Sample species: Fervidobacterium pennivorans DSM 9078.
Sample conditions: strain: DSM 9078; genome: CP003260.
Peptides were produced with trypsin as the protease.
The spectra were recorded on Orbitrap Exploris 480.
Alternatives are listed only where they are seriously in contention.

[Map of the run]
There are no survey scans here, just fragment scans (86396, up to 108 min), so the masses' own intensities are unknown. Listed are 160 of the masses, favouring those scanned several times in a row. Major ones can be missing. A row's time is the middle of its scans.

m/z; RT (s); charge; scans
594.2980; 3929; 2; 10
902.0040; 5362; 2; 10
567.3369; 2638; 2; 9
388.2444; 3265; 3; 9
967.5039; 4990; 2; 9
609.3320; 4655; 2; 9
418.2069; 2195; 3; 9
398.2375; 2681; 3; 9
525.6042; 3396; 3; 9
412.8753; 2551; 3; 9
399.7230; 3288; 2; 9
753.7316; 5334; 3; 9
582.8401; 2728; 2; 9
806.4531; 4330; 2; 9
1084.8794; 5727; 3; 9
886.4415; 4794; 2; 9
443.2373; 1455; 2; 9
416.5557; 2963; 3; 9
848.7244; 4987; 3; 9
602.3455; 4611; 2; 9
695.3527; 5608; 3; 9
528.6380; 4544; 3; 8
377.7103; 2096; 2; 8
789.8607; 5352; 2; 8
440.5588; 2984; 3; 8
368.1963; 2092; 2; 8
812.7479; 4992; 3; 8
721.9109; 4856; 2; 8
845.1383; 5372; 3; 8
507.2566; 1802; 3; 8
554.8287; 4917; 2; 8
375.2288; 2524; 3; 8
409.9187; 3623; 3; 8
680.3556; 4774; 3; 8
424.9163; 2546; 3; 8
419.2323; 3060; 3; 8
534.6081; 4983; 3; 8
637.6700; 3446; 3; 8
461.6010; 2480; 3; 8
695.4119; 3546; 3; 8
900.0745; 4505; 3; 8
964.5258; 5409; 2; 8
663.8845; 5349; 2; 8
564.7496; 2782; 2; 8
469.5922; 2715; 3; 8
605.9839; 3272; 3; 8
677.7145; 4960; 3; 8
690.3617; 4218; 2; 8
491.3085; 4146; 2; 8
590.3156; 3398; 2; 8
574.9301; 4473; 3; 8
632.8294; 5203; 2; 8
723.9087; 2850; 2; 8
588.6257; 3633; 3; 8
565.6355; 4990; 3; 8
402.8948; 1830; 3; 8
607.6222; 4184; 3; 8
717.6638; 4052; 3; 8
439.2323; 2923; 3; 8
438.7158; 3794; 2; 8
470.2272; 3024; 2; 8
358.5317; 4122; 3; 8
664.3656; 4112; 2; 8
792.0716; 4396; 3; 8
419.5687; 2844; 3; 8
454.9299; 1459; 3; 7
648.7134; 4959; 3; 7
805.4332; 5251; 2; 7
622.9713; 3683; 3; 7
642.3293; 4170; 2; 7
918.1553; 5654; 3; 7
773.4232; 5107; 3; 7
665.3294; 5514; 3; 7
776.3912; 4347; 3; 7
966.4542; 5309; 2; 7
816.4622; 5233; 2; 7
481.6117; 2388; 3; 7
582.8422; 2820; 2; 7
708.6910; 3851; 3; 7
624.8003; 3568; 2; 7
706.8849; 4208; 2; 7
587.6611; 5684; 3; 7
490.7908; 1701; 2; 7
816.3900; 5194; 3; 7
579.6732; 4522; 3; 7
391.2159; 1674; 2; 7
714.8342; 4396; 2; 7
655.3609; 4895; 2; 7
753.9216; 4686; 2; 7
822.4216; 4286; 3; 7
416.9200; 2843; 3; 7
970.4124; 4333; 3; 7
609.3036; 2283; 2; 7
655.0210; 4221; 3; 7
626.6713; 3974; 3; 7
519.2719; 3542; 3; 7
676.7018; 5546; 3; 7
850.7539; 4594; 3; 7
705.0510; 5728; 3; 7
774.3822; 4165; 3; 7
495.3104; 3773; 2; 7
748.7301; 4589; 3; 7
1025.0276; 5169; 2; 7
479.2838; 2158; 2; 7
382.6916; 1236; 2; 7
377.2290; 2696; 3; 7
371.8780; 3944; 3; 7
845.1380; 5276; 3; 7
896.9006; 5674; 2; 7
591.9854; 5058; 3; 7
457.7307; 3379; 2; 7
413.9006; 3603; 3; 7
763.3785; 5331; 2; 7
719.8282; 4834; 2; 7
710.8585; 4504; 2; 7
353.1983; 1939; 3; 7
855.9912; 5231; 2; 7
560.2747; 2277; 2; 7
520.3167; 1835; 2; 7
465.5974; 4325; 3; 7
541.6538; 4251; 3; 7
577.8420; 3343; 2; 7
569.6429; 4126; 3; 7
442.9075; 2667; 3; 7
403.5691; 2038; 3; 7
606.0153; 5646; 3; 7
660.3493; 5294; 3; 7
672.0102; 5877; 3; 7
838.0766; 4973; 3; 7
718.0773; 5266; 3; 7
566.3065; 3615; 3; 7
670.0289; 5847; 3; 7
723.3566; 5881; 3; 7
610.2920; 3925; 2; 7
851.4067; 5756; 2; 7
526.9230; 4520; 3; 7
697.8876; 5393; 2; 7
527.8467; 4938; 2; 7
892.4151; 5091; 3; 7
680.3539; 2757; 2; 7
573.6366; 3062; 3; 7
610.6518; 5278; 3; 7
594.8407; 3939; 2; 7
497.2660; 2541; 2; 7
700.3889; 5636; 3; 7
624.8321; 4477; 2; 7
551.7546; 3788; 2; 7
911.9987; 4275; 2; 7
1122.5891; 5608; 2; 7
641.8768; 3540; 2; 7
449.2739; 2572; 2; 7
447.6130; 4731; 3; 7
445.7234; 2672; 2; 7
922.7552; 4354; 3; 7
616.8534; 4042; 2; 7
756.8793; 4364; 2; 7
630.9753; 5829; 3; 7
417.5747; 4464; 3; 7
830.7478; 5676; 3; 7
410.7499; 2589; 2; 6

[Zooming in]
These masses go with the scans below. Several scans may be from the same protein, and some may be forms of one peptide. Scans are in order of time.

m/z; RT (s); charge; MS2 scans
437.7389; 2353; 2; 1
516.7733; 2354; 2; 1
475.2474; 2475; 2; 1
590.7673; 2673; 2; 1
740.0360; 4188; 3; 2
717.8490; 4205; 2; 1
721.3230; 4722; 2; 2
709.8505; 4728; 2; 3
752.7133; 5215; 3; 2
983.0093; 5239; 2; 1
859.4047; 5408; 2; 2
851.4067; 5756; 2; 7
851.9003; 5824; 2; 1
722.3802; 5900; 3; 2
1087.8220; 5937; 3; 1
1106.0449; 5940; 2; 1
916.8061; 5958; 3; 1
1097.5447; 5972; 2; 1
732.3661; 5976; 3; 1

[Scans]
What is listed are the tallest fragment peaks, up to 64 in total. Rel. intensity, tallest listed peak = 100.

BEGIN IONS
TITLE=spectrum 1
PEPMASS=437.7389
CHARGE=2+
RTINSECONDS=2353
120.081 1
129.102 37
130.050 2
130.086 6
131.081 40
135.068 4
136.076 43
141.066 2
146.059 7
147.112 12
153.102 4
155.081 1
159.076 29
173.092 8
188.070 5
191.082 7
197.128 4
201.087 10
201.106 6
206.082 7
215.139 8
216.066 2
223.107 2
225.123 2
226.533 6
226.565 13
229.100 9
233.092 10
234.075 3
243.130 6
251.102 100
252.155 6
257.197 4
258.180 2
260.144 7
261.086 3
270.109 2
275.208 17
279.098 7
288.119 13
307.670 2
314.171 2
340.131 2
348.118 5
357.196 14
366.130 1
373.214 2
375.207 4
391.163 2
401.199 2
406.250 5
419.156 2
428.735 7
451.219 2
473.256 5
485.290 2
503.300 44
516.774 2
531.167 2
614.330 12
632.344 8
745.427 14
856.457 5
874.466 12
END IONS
Candidates, best first: {"ELEPMKK": 0.99}
Annotation: y1 (147.112), y2 (275.208), y3 (406.250), y4 (503.300), y4^2 (252.155), y5 (632.344), y6 (745.427), y6^2 (373.214), b2 (243.130), y1-H2O (129.102), y1-NH3 (130.086), y2-H2O (257.197), y2-NH3 (258.180), y4-H2O (485.290), y5-H2O (614.330), y5-H2O^2 (307.670), b2-H2O (225.123), b4-H2O (451.219), a2 (215.139), p-H2O^2 (428.735), p (874.466), int. PMK (357.196)

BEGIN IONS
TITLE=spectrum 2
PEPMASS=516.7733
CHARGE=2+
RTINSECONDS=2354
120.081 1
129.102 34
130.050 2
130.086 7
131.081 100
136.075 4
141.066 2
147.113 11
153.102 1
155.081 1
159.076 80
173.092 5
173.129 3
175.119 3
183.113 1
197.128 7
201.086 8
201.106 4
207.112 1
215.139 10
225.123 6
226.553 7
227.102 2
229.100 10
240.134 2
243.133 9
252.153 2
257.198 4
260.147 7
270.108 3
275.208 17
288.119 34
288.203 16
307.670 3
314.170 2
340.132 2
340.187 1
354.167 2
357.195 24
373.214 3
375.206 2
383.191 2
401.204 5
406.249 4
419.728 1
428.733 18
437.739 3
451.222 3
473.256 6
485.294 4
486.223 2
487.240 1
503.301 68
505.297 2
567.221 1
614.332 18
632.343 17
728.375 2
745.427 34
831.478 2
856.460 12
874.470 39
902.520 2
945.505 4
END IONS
Relative to scan 1, this peptide measures about 158.07 Da heavier. The peaks in common include that scan's y1, y2, y3, y4, y4^2, y5, y6 and y6^2. Shifted by that mass: that scan's b2 to 401.204 (b4 here).
Candidates, best first: {"SAELEPMKK": 0.99}
Annotation: y1 (147.113), y2 (275.208), y3 (406.249), y4 (503.301), y4^2 (252.153), y5 (632.343), y6 (745.427), y6^2 (373.214), y7 (874.470), y7^2 (437.739), y8 (945.505), y8^2 (473.256), b2 (159.076), b3 (288.119), b4 (401.204), y1-H2O (129.102), y1-NH3 (130.086), y2-H2O (257.198), y5-H2O (614.332), y5-H2O^2 (307.670), y7-H2O (856.460), y7-H2O^2 (428.733), b2-H2O (141.066), b3-H2O (270.108), b4-H2O (383.191), a2 (131.081), int. AE-CO (173.092), int. AE (201.086), int. PM-CO (201.106), int. EL-CO (215.139), int. EL-H2O (225.123), int. EP (227.102), int. PM (229.100), int. EL (243.133), int. AEL (314.170), int. LEP (340.187), int. PMK (357.195)

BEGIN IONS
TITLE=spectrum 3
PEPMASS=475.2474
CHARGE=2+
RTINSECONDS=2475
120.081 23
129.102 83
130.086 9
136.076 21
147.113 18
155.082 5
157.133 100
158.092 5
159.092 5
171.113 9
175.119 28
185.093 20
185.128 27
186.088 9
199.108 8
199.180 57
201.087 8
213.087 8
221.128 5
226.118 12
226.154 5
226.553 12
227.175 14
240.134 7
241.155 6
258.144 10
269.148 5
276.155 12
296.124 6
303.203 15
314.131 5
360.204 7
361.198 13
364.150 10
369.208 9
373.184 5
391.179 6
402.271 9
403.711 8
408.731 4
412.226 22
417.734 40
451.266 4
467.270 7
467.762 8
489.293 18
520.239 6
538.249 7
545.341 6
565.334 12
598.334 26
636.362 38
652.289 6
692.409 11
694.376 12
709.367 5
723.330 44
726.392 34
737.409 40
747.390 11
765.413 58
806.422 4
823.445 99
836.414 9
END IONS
Candidates, best first: {"DPTFKWR": 0.99}
Annotation: y1 (175.119), y2 (361.198), y3 (489.293), y4 (636.362), y5 (737.409), y5^2 (369.208), y6^2 (417.734), b2 (213.087), b3 (314.131), y1-NH3 (158.092), y5-H2O^2 (360.204), y6-H2O^2 (408.731), b3-H2O (296.124), a2 (185.093), immonium F (120.081), immonium W (159.092)
Apparently also in the isolation window: LIANFDEK [z=2] - y1 (147.113), b2 (227.175), y2 (276.155), y3 (391.179), y4 (538.249), y5 (652.289), y6 (723.330), y7 (836.414)

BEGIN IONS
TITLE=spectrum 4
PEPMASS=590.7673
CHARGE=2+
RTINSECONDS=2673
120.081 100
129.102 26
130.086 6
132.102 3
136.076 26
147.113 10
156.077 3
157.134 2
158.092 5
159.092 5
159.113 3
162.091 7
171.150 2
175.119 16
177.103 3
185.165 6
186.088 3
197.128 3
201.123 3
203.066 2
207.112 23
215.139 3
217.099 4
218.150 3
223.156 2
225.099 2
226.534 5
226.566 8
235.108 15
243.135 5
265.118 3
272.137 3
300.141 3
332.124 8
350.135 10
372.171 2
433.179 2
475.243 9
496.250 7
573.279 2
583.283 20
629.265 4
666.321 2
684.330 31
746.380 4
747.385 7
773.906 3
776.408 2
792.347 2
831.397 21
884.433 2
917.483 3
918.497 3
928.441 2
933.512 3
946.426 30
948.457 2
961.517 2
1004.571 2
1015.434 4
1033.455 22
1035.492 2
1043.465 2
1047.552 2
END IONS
Candidates, best first: {"FSDFTSGTYR": 0.99}
Annotation: y1 (175.119), y4 (496.250), y5 (583.283), y6 (684.330), y7 (831.397), y8 (946.426), y9 (1033.455), b2 (235.108), b3 (350.135), y1-NH3 (158.092), y6-H2O (666.321), b2-H2O (217.099), b3-H2O (332.124), a2 (207.112), int. SD (203.066), int. TY (265.118), immonium F (120.081), immonium Y (136.076)

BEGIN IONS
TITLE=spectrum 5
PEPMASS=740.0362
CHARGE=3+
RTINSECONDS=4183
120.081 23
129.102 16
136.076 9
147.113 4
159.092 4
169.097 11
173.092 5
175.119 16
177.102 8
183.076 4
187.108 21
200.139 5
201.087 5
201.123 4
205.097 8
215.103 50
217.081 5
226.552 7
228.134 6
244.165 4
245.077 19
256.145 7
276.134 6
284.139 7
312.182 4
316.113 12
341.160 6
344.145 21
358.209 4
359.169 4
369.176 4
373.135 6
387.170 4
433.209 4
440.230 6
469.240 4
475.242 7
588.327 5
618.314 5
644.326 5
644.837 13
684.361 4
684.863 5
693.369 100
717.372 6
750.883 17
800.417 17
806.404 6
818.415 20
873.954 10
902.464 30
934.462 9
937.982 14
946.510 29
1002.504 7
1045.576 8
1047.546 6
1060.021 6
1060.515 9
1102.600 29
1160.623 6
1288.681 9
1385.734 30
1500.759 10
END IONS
Candidates, best first: {"VDEAGFVDPWGVKTEIYHR": 0.99}
Annotation: y1 (175.119), y2 (312.182), y3 (475.242), y4 (588.327), y5 (717.372), y6 (818.415), y7 (946.510), y8 (1045.576), y9 (1102.600), y10 (1288.681), y11 (1385.734), y11^2 (693.369), y12 (1500.759), y12^2 (750.883), y13^2 (800.417), y14^2 (873.954), y15^2 (902.464), y16^2 (937.982), y17^2 (1002.504), y18^2 (1060.021), b2 (215.103), b3 (344.145), y11-H2O^2 (684.361), y11-NH3^2 (684.863), a2 (187.108), int. EA-CO (173.092), int. GF-CO (177.102), int. EA-H2O (183.076), int. EA (201.087), int. GF (205.097), int. DE-CO (217.081), int. DE (245.077), int. PW-CO (256.145), int. AGF (276.134), int. PW (284.139), int. DEA (316.113), int. PWG (341.160), int. DEAG (373.135), int. PWGV (440.230), immonium F (120.081), immonium Y (136.076), immonium W (159.092), y18^2 isotope (1060.515)

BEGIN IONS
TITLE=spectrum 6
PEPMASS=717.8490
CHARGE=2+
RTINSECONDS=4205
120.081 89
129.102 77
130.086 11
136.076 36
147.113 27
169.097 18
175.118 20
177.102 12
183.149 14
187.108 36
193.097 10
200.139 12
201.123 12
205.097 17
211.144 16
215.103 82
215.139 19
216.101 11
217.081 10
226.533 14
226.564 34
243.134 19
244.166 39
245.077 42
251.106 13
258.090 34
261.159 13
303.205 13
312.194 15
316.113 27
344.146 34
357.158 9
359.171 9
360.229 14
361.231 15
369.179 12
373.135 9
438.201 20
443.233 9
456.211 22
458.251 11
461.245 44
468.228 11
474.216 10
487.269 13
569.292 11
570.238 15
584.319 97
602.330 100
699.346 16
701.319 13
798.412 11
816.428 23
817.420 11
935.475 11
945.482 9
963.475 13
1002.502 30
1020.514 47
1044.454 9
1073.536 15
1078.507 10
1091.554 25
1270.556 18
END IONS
Relative to scan 5, the neutral mass is about 783.40 Da lighter. Shared peaks include scan 5's b2 and b3. Shifted by that mass: that scan's y11 to 602.330 (y5 here).
Candidates, best first: {"VDEAGFVDPW[Oxidation]GVK": 0.70}
Annotation: y1 (147.113), y3 (303.205), y5 (602.330), y7 (816.428), y9 (1020.514), y10 (1091.554), b2 (215.103), b3 (344.146), y1-H2O (129.102), y1-NH3 (130.086), y4-H2O (487.269), y6-H2O (699.346), y7-H2O (798.412), y8-H2O (945.482), y9-H2O (1002.502), y10-H2O (1073.536), a2 (187.108), int. DEA (316.113), int. PW[Oxidation]G (357.158), int. W[Oxidation]GV (359.171), int. DEAG (373.135), immonium F (120.081)

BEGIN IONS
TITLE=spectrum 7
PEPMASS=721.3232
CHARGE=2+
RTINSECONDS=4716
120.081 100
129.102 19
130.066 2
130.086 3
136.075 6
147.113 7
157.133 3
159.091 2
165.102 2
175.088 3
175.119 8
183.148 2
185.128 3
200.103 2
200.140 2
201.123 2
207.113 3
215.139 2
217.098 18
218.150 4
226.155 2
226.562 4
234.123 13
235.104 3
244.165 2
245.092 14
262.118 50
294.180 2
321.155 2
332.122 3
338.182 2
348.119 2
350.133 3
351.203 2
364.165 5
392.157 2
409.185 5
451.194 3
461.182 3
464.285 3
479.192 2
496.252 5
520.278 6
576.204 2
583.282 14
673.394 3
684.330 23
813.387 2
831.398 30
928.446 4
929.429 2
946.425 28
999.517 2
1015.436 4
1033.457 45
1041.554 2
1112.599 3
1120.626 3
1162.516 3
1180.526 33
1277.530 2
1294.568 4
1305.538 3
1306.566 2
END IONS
Compared with scan 4, this peptide measures about 261.11 Da heavier. Recurring here: that scan's y1, y4, y5, y6, y7, y8 and y9.
Candidates, best first: {"FNFSDFTSGTYR": 0.99}
Annotation: y1 (175.119), y2 (338.182), y4 (496.252), y5 (583.282), y6 (684.330), y7 (831.398), y8 (946.425), y9 (1033.457), y10 (1180.526), y11 (1294.568), b2 (262.118), b3 (409.185), y2-NH3 (321.155), y7-H2O (813.387), y10-H2O (1162.516), y11-NH3 (1277.530), b2-NH3 (245.092), b3-NH3 (392.157), b4-NH3 (479.192), a2 (234.123), int. FSD-H2O (332.122), int. FSD (350.133), immonium F (120.081), immonium Y (136.075)

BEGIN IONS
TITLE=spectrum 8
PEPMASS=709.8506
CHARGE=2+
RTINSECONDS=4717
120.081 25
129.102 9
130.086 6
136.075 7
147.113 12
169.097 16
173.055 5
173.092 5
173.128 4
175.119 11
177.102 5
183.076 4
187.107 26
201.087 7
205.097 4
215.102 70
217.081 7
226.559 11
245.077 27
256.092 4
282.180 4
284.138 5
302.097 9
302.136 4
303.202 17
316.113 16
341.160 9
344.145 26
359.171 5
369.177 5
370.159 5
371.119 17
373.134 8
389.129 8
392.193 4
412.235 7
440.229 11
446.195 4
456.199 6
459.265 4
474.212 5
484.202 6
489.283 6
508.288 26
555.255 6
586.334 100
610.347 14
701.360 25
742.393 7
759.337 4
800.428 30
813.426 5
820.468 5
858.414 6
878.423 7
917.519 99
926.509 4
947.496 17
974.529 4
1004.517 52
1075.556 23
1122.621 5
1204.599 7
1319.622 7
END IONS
Relative to scan 5, this peptide measures about 799.40 Da lighter. The peaks in common include that scan's b2 and b3. Moved by the same mass: that scan's y7 to 147.113 (y1 here), y9 to 303.202 (y3 here), y10 to 489.283 (y4 here), y11 to 586.334 (y5 here), y12 to 701.360 (y6 here).
Candidates, best first: {"VDEAGFVDPWGVK": 0.99}
Annotation: y1 (147.113), y3 (303.202), y4 (489.283), y5 (586.334), y6 (701.360), y7 (800.428), y8 (947.496), y9 (1004.517), y10 (1075.556), y11 (1204.599), y12 (1319.622), b2 (215.102), b3 (344.145), y1-H2O (129.102), y1-NH3 (130.086), a2 (187.107), int. EA-CO (173.092), int. GF-CO (177.102), int. EA-H2O (183.076), int. EA (201.087), int. GF (205.097), int. DE-CO (217.081), int. DE (245.077), int. PW (284.138), int. DEA (316.113), int. PWG (341.160), int. DEAG (373.134), int. PWGV (440.229), immonium F (120.081)

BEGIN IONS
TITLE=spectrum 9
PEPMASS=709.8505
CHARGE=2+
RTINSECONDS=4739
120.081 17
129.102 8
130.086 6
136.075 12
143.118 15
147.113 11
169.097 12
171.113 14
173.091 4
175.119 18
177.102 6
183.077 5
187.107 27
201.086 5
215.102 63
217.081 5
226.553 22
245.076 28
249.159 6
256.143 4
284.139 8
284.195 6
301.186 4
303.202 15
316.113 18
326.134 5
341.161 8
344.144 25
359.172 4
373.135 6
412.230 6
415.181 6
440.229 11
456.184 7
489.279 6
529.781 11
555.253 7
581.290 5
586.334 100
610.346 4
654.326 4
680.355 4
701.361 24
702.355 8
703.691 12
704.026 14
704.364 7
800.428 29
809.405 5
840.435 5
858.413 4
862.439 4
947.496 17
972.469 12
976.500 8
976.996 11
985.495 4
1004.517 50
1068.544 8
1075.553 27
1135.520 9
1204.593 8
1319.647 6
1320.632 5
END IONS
Same precursor as scan 8 and at about the same time. The peaks in common include scan 8's y4, y5, y6, y7, y8, y9, y10 and y11.
Candidates, best first: {"VDEAGFVDPWGVK": 0.99}
Annotation: y1 (147.113), y3 (303.202), y4 (489.279), y5 (586.334), y6 (701.361), y7 (800.428), y8 (947.496), y9 (1004.517), y10 (1075.553), y11 (1204.593), b2 (215.102), b3 (344.144), b4 (415.181), y1-H2O (129.102), y1-NH3 (130.086), b3-H2O (326.134), a2 (187.107), int. EA-CO (173.091), int. EA-H2O (183.077), int. EA (201.086), int. DE-CO (217.081), int. DE (245.076), int. PW-CO (256.143), int. PW (284.139), int. DEA (316.113), int. PWG (341.161), int. DEAG (373.135), int. PWGV (440.229), int. DPWG (456.184), immonium F (120.081)

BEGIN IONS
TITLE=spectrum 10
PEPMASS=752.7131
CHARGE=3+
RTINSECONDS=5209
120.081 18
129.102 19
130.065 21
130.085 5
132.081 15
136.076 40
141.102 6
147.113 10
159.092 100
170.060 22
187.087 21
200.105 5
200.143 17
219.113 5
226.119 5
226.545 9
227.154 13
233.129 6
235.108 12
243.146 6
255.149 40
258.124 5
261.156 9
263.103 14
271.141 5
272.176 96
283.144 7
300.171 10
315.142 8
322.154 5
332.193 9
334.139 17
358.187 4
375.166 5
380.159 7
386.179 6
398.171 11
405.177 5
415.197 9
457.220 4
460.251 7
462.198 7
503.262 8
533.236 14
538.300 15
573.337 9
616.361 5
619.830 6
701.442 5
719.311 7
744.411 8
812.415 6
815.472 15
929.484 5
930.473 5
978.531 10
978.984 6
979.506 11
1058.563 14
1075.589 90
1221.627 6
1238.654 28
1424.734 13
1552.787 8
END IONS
Candidates, best first: {"WIDFAAGAWYPYNKLQANK": 0.99}
Annotation: y1 (147.113), y2 (261.156), y3 (332.193), y4 (460.251), y5 (573.337), y7 (815.472), y8 (978.531), y9 (1075.589), y9^2 (538.300), y10 (1238.654), y10^2 (619.830), y11 (1424.734), y13 (1552.787), y14^2 (812.415), y17^2 (978.984), b2 (300.171), b3 (415.197), y1-H2O (129.102), y1-NH3 (130.085), y2-H2O (243.146), y9-NH3 (1058.563), y10-NH3 (1221.627), a2 (272.176), int. QA (200.105), int. FA (219.113), int. DF-CO (235.108), int. AW (258.124), int. DF (263.103), int. AAGA (271.141), int. GAW (315.142), int. DFA (334.139), int. PYN (375.166), int. DFAA (405.177), int. PYNK (503.262), immonium F (120.081), immonium Y (136.076), immonium W (159.092)

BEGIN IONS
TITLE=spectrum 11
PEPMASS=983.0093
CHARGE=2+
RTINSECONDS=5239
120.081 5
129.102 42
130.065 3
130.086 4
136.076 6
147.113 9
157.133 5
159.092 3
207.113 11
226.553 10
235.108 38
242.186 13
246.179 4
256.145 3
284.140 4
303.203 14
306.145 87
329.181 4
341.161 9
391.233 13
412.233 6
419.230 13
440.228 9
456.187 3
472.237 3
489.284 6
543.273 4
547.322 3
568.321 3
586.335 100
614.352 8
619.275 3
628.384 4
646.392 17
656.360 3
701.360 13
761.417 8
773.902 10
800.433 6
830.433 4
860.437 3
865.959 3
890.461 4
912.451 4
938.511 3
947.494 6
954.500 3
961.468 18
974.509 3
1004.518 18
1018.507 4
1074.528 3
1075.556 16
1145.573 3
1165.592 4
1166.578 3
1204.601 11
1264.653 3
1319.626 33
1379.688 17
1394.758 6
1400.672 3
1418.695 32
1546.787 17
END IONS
Against scan 8, this peptide measures about 546.32 Da heavier. Recurring here: scan 8's y5, y6, y7, y8, y9, y10, y11 and y12. Shifted by that mass: that scan's b2 to 761.417 (b7 here), b3 to 890.461 (b8 here).
Candidates, best first: {"AYAIKVDEAGFVDPWGVK": 0.99}
Annotation: y1 (147.113), y2 (246.179), y3 (303.203), y4 (489.284), y5 (586.335), y6 (701.360), y7 (800.433), y8 (947.494), y9 (1004.518), y10 (1075.556), y11 (1204.601), y12 (1319.626), y13 (1418.695), y14 (1546.787), y14^2 (773.902), y15^2 (830.433), y16^2 (865.959), b2 (235.108), b3 (306.145), b4 (419.230), b5 (547.322), b6 (646.392), b7 (761.417), b8 (890.461), b10 (1018.507), b11 (1165.592), b12 (1264.653), b13 (1379.688), y1-H2O (129.102), y1-NH3 (130.086), y13-H2O (1400.672), b6-H2O (628.384), a2 (207.113), a4 (391.233), p-NH3^2 (974.509), int. IK (242.186), int. PW-CO (256.145), int. PW (284.140), int. PWG (341.161), int. PWGV (440.228), int. DPWG (456.187), int. KVDE (472.237), immonium F (120.081), immonium Y (136.076), immonium W (159.092)

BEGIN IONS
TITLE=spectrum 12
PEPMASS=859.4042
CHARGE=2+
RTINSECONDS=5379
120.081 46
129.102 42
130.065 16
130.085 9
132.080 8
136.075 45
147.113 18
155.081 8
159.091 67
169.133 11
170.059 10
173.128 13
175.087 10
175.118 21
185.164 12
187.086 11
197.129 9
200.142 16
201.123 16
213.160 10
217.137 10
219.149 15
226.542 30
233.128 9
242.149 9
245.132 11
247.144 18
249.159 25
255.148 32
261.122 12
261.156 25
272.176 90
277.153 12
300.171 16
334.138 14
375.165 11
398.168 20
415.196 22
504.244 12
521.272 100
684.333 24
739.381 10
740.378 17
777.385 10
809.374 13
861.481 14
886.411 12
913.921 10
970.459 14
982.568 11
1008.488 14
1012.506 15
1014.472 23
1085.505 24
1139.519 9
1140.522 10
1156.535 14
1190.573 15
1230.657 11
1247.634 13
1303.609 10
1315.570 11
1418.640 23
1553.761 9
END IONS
Relative to scan 10, this peptide measures about 538.32 Da lighter. Recurring here: that scan's b2, b3, y1 and y2. Shifted by that mass: scan 10's y11 to 886.411 (y6 here), y13 to 1014.472 (y8 here).
Candidates, best first: {"WIDFAAGAW[Oxidation]YPYNK": 0.90}
Annotation: y1 (147.113), y2 (261.156), y4 (521.272), y5 (684.333), y6 (886.411), y8 (1014.472), y9 (1085.505), y10 (1156.535), y11 (1303.609), y12 (1418.640), b2 (300.171), b3 (415.196), y1-H2O (129.102), y1-NH3 (130.085), y4-NH3 (504.244), y10-NH3 (1139.519), a2 (272.176), int. YP-CO (233.128), int. YP (261.122), int. DFA (334.138), int. PYN (375.165), immonium F (120.081), immonium Y (136.075), immonium W (159.091), y10-NH3 isotope (1140.522)

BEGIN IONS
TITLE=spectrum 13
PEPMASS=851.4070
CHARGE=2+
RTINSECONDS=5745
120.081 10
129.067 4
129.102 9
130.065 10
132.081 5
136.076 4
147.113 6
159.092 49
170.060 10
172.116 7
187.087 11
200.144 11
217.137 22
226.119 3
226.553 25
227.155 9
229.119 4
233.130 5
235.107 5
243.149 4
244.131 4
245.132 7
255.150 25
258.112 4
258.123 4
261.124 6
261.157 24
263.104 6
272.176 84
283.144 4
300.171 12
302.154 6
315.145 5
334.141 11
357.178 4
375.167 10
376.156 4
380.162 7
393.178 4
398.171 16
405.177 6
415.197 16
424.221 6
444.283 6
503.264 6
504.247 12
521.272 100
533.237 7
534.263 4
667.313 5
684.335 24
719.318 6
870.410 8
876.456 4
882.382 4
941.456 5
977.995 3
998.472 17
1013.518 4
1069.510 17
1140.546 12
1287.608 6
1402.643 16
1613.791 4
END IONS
Relative to scan 12, the neutral mass is about 15.99 Da lighter. The peaks in common include scan 12's b2, b3, y1, y2, y4 and y5. Shifted by that mass: scan 12's y6 to 870.410, y8 to 998.472, y9 to 1069.510, y10 to 1140.546, y11 to 1287.608.
Candidates, best first: {"WIDFAAGAWYPYNK": 0.99}
Annotation: y1 (147.113), y2 (261.157), y3 (424.221), y4 (521.272), y5 (684.335), y6 (870.410), y7 (941.456), y8 (998.472), y9 (1069.510), y10 (1140.546), y11 (1287.608), y12 (1402.643), b2 (300.171), b3 (415.197), y1-H2O (129.102), y2-NH3 (244.131), y4-H2O (503.264), y4-NH3 (504.247), y5-NH3 (667.313), a2 (272.176), int. AG (129.067), int. ID (229.119), int. YP-CO (233.130), int. DF-CO (235.107), int. AW (258.123), int. YP (261.124), int. DF (263.104), int. GAW (315.145), int. DFA (334.141), int. PYN (375.167), int. DFAA (405.177), immonium F (120.081), immonium Y (136.076), immonium W (159.092)

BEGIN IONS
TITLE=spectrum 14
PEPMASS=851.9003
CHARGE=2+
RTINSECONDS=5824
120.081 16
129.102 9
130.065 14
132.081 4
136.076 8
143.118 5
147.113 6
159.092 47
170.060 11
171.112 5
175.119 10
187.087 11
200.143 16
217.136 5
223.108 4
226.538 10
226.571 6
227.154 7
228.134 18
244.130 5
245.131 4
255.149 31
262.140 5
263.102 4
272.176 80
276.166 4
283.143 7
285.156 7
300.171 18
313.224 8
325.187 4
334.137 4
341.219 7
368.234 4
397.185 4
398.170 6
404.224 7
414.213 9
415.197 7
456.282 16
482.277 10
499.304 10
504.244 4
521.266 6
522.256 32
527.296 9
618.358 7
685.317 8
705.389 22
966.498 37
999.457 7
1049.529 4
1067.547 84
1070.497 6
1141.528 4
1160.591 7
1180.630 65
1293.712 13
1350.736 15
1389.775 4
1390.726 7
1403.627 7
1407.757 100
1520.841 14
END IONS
Relative to scan 13, the neutral mass is about 0.99 Da heavier. Shared peaks include scan 13's b2, b3 and y1. Moved by the same mass: that scan's y2 to 262.140, y4 to 522.256, y5 to 685.317, y8 to 999.457, y9 to 1070.497.
Candidates, best first: {"WIDFAAGAWYPYN[Deamidated]K": 0.98}
Annotation: y1 (147.113), y2 (262.140), y4 (522.256), y5 (685.317), y8 (999.457), y9 (1070.497), y10 (1141.528), y12 (1403.627), b2 (300.171), b3 (415.197), y1-H2O (129.102), y2-H2O (244.130), y4-H2O (504.244), b3-H2O (397.185), a2 (272.176), int. DFA (334.137), immonium F (120.081), immonium Y (136.076), immonium W (159.092)

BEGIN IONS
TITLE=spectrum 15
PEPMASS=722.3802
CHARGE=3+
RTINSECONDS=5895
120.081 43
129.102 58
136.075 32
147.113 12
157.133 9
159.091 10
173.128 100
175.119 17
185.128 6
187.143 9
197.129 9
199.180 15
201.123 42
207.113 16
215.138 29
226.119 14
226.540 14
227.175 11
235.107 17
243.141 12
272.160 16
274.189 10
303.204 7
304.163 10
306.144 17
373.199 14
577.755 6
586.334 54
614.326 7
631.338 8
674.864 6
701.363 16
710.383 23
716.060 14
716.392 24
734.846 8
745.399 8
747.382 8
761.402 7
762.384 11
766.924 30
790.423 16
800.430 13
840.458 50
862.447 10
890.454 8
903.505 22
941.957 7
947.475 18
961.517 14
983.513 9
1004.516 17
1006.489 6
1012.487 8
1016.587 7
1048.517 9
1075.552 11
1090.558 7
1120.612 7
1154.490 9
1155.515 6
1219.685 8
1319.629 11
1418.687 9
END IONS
Relative to scan 11, this peptide measures about 200.11 Da heavier. The peaks in common include that scan's y3, y5, y6, y7, y9, y10, y12 and y13. Shifted by that mass: that scan's b7 to 961.517 (b9 here), b8 to 1090.558 (b10 here).
Candidates, best first: {"SIAYAIKVDEAGFVDPWGVK": 0.99}
Annotation: y1 (147.113), y3 (303.204), y5 (586.334), y6 (701.363), y7 (800.430), y9 (1004.516), y10 (1075.552), y12 (1319.629), y13 (1418.687), y17^2 (947.475), b2 (201.123), b3 (272.160), b9 (961.517), b10 (1090.558), y1-H2O (129.102), a2 (173.128), int. IA-CO (157.133), int. IA (185.128), int. AY-CO (207.113), int. AY (235.107), int. GFV (304.163), int. AYA (306.144), immonium F (120.081), immonium Y (136.075), immonium W (159.091)

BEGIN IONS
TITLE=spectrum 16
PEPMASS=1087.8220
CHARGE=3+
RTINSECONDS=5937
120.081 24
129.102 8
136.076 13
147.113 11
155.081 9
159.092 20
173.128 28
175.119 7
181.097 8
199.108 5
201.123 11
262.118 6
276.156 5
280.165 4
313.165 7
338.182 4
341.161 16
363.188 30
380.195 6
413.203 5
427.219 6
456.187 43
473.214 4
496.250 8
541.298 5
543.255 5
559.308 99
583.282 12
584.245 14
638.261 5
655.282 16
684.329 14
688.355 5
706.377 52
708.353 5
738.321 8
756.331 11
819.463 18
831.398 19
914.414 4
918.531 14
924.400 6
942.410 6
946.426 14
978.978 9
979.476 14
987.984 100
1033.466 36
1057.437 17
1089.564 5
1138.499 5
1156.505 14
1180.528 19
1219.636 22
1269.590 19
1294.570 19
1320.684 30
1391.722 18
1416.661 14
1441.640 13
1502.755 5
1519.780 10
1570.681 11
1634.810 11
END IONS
Relative to scan 7, the neutral mass is about 1819.81 Da heavier. The peaks in common include scan 7's y4, y5, y6, y7, y8, y9, y10 and y11.
Candidates, best first: {"AGSYSIFYTTSDTPTVEFNFSDFTSGTYR": 0.90}
Annotation: y1 (175.119), y2 (338.182), y4 (496.250), y5 (583.282), y6 (684.329), y7 (831.398), y8 (946.426), y9 (1033.466), y10 (1180.528), y11 (1294.570), y12 (1441.640), y13 (1570.681), int. PTVE (427.219), immonium F (120.081), immonium Y (136.076)
Apparently also in the isolation window: TVPGWDQATWDVIFPVSEK [z=2] - y1 (147.113), b2 (201.123), y2 (276.156), y3 (363.188), y5 (559.308), y6 (706.377), y7 (819.463), y8 (918.531), y10 (1219.636), y11 (1320.684), y12 (1391.722), y13 (1519.780), y14 (1634.810)

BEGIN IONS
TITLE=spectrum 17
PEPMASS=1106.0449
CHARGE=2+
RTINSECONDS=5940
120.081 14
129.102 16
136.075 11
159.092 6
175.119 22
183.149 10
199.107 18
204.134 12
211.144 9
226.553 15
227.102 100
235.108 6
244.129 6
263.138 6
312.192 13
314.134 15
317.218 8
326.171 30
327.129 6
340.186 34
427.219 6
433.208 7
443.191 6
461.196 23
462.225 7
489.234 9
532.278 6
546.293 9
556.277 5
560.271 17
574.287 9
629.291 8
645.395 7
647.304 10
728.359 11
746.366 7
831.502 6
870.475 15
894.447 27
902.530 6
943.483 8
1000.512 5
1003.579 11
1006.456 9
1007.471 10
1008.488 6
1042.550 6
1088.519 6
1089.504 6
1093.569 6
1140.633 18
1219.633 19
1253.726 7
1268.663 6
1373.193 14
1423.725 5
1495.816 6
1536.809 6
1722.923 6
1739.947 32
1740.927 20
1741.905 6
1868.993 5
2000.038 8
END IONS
Candidates, best first: {"VYEWGNELLVAM[Oxidation]VIDATDR via the M+1 peak": 0.70}
Annotation: y1 (175.119), y4 (462.225), y9 (1007.471), y11 (1219.633), b2 (263.138), y9-CH4SO (943.483), y10-CH4SO (1042.550), immonium Y (136.075), immonium W (159.092)

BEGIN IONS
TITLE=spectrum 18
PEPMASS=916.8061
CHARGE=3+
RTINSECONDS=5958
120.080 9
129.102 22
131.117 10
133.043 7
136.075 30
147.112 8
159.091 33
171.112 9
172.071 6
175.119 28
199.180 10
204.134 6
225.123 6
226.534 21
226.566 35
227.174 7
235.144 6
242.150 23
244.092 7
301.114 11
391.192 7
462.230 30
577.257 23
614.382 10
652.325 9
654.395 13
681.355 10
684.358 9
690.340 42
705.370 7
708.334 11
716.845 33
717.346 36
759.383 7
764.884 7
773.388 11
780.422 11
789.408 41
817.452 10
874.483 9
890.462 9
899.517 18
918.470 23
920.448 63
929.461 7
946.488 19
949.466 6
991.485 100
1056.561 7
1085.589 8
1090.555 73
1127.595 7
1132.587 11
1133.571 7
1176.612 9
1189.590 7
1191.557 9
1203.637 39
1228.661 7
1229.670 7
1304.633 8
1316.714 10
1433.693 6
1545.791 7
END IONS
Candidates, best first: {"LQANKVYEWGNELLVAMVIDATDR": 0.99}
Annotation: y1 (175.119), y3 (391.192), y4 (462.230), y5 (577.257), y6 (690.340), y7 (789.408), y8 (920.448), y9 (991.485), y10 (1090.555), y11 (1203.637), y12 (1316.714), b2 (242.150), b6 (654.395), b7 (817.452), b8 (946.488), b9 (1132.587), b10 (1189.590), b11^2 (652.325), b12^2 (716.845), b13^2 (773.388), b2-NH3 (225.123), b12-NH3^2 (708.334), int. VA (171.112), int. GN (172.071), int. LL-CO (199.180), int. LL (227.174), int. NE (244.092), int. GNE (301.114), immonium Y (136.075), immonium W (159.091), b12^2 isotope (717.346)

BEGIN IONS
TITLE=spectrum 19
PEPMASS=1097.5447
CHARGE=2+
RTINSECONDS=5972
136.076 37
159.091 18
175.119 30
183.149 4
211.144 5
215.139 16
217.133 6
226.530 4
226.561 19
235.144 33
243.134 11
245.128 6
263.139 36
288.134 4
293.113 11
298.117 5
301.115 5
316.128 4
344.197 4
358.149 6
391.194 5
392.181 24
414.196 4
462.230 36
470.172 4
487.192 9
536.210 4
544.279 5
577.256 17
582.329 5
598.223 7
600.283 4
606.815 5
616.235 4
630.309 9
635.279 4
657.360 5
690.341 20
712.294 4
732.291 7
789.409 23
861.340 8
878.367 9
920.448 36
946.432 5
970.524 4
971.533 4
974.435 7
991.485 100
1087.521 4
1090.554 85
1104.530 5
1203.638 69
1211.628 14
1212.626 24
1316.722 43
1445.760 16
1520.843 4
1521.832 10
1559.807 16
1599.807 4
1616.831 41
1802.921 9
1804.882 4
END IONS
Compared with scan 18, this peptide measures about 554.32 Da lighter. Recurring here: scan 18's y5, y6, y7, y8, y9, y10, y11 and y12. Moved by the same mass: that scan's b7 to 263.139 (b2 here), b10 to 635.279 (b5 here).
Candidates, best first: {"VYEWGNELLVAMVIDATDR": 0.99}
Annotation: y1 (175.119), y3 (391.194), y4 (462.230), y5 (577.256), y6 (690.341), y7 (789.409), y8 (920.448), y9 (991.485), y10 (1090.554), y11 (1203.638), y12 (1316.722), y13 (1445.760), y14 (1559.807), y15 (1616.831), y16 (1802.921), b2 (263.139), b3 (392.181), b5 (635.279), b7 (878.367), b9 (1104.530), b2-H2O (245.128), b6-NH3 (732.291), b7-NH3 (861.340), a2 (235.144), int. EL-CO (215.139), int. EL (243.134), int. EW-CO (288.134), int. YE (293.113), int. EW-H2O (298.117), int. GNE (301.115), int. EW (316.128), int. MVI (344.197), int. WGN (358.149), int. GNEL (414.196), int. EWGN (487.192), int. YEWG (536.210), immonium Y (136.076), immonium W (159.091)

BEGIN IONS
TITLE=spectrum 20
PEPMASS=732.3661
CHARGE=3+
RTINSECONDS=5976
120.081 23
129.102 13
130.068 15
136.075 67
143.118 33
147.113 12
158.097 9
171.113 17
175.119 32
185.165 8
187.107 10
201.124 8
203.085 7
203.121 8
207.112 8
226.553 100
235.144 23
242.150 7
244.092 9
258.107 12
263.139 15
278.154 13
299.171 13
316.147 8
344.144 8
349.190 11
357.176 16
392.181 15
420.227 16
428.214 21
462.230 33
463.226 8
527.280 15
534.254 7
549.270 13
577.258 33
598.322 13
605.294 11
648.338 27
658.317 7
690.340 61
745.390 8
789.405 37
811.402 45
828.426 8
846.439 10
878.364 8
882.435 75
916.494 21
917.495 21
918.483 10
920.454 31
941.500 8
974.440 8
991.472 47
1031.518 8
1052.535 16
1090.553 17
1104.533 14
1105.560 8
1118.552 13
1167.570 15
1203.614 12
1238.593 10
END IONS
Candidates, best first: {"VYEWGNELLVAMVIDATDR via the M+1 peak": 0.99}
Annotation: y1 (175.119), y4 (462.230), y5 (577.258), y6 (690.340), y7 (789.405), y8 (920.454), y10 (1090.553), b2 (263.139), b3 (392.181), b7 (878.364), b9 (1104.533), b10 (1203.614), a2 (235.144), int. NEL (357.176), immonium Y (136.075)

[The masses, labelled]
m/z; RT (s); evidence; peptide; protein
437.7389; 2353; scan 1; ELEPMKK; Uncharacterized protein (H9UD27)
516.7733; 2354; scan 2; SAELEPMKK; Uncharacterized protein (H9UD27)
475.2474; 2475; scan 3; DPTFKWR; Uncharacterized protein (H9UD27)
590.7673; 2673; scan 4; FSDFTSGTYR; Uncharacterized protein (H9UD27)
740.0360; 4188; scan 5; VDEAGFVDPWGVKTEIYHR; Uncharacterized protein (H9UD27)
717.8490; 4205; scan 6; VDEAGFVDPW[Oxidation]GVK (uncertain); Uncharacterized protein (H9UD27), if the peptide is right
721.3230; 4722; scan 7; FNFSDFTSGTYR; Uncharacterized protein (H9UD27)
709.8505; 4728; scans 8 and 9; VDEAGFVDPWGVK; Uncharacterized protein (H9UD27)
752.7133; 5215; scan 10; WIDFAAGAWYPYNKLQANK; Uncharacterized protein (H9UD27)
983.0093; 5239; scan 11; AYAIKVDEAGFVDPWGVK; Uncharacterized protein (H9UD27)
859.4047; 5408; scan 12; WIDFAAGAW[Oxidation]YPYNK; Uncharacterized protein (H9UD27)
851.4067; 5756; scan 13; WIDFAAGAWYPYNK; Uncharacterized protein (H9UD27)
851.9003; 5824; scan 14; WIDFAAGAWYPYN[Deamidated]K; Uncharacterized protein (H9UD27)
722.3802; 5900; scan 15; SIAYAIKVDEAGFVDPWGVK; Uncharacterized protein (H9UD27)
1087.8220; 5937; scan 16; AGSYSIFYTTSDTPTVEFNFSDFTSGTYR; Uncharacterized protein (H9UD27)
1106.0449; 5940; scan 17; VYEWGNELLVAM[Oxidation]VIDATDR via the M+1 peak (uncertain); Uncharacterized protein (H9UD27), if the peptide is right
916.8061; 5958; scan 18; LQANKVYEWGNELLVAMVIDATDR; Uncharacterized protein (H9UD27)
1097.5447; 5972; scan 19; VYEWGNELLVAMVIDATDR; Uncharacterized protein (H9UD27)
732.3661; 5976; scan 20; VYEWGNELLVAMVIDATDR via the M+1 peak; Uncharacterized protein (H9UD27)

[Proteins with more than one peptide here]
- Scans 1, 2, 3, 4, 5, 7, 8, 9, 10, 11, 12, 13, 14, 15, 16, 18, 19 and 20: 14 peptides of Uncharacterized protein (Ferpe_1343, H9UD27). These scans cover residues 608-616, 661-667 and 706-798 of its 804 residues. Scans 6 and 17 may belong here too.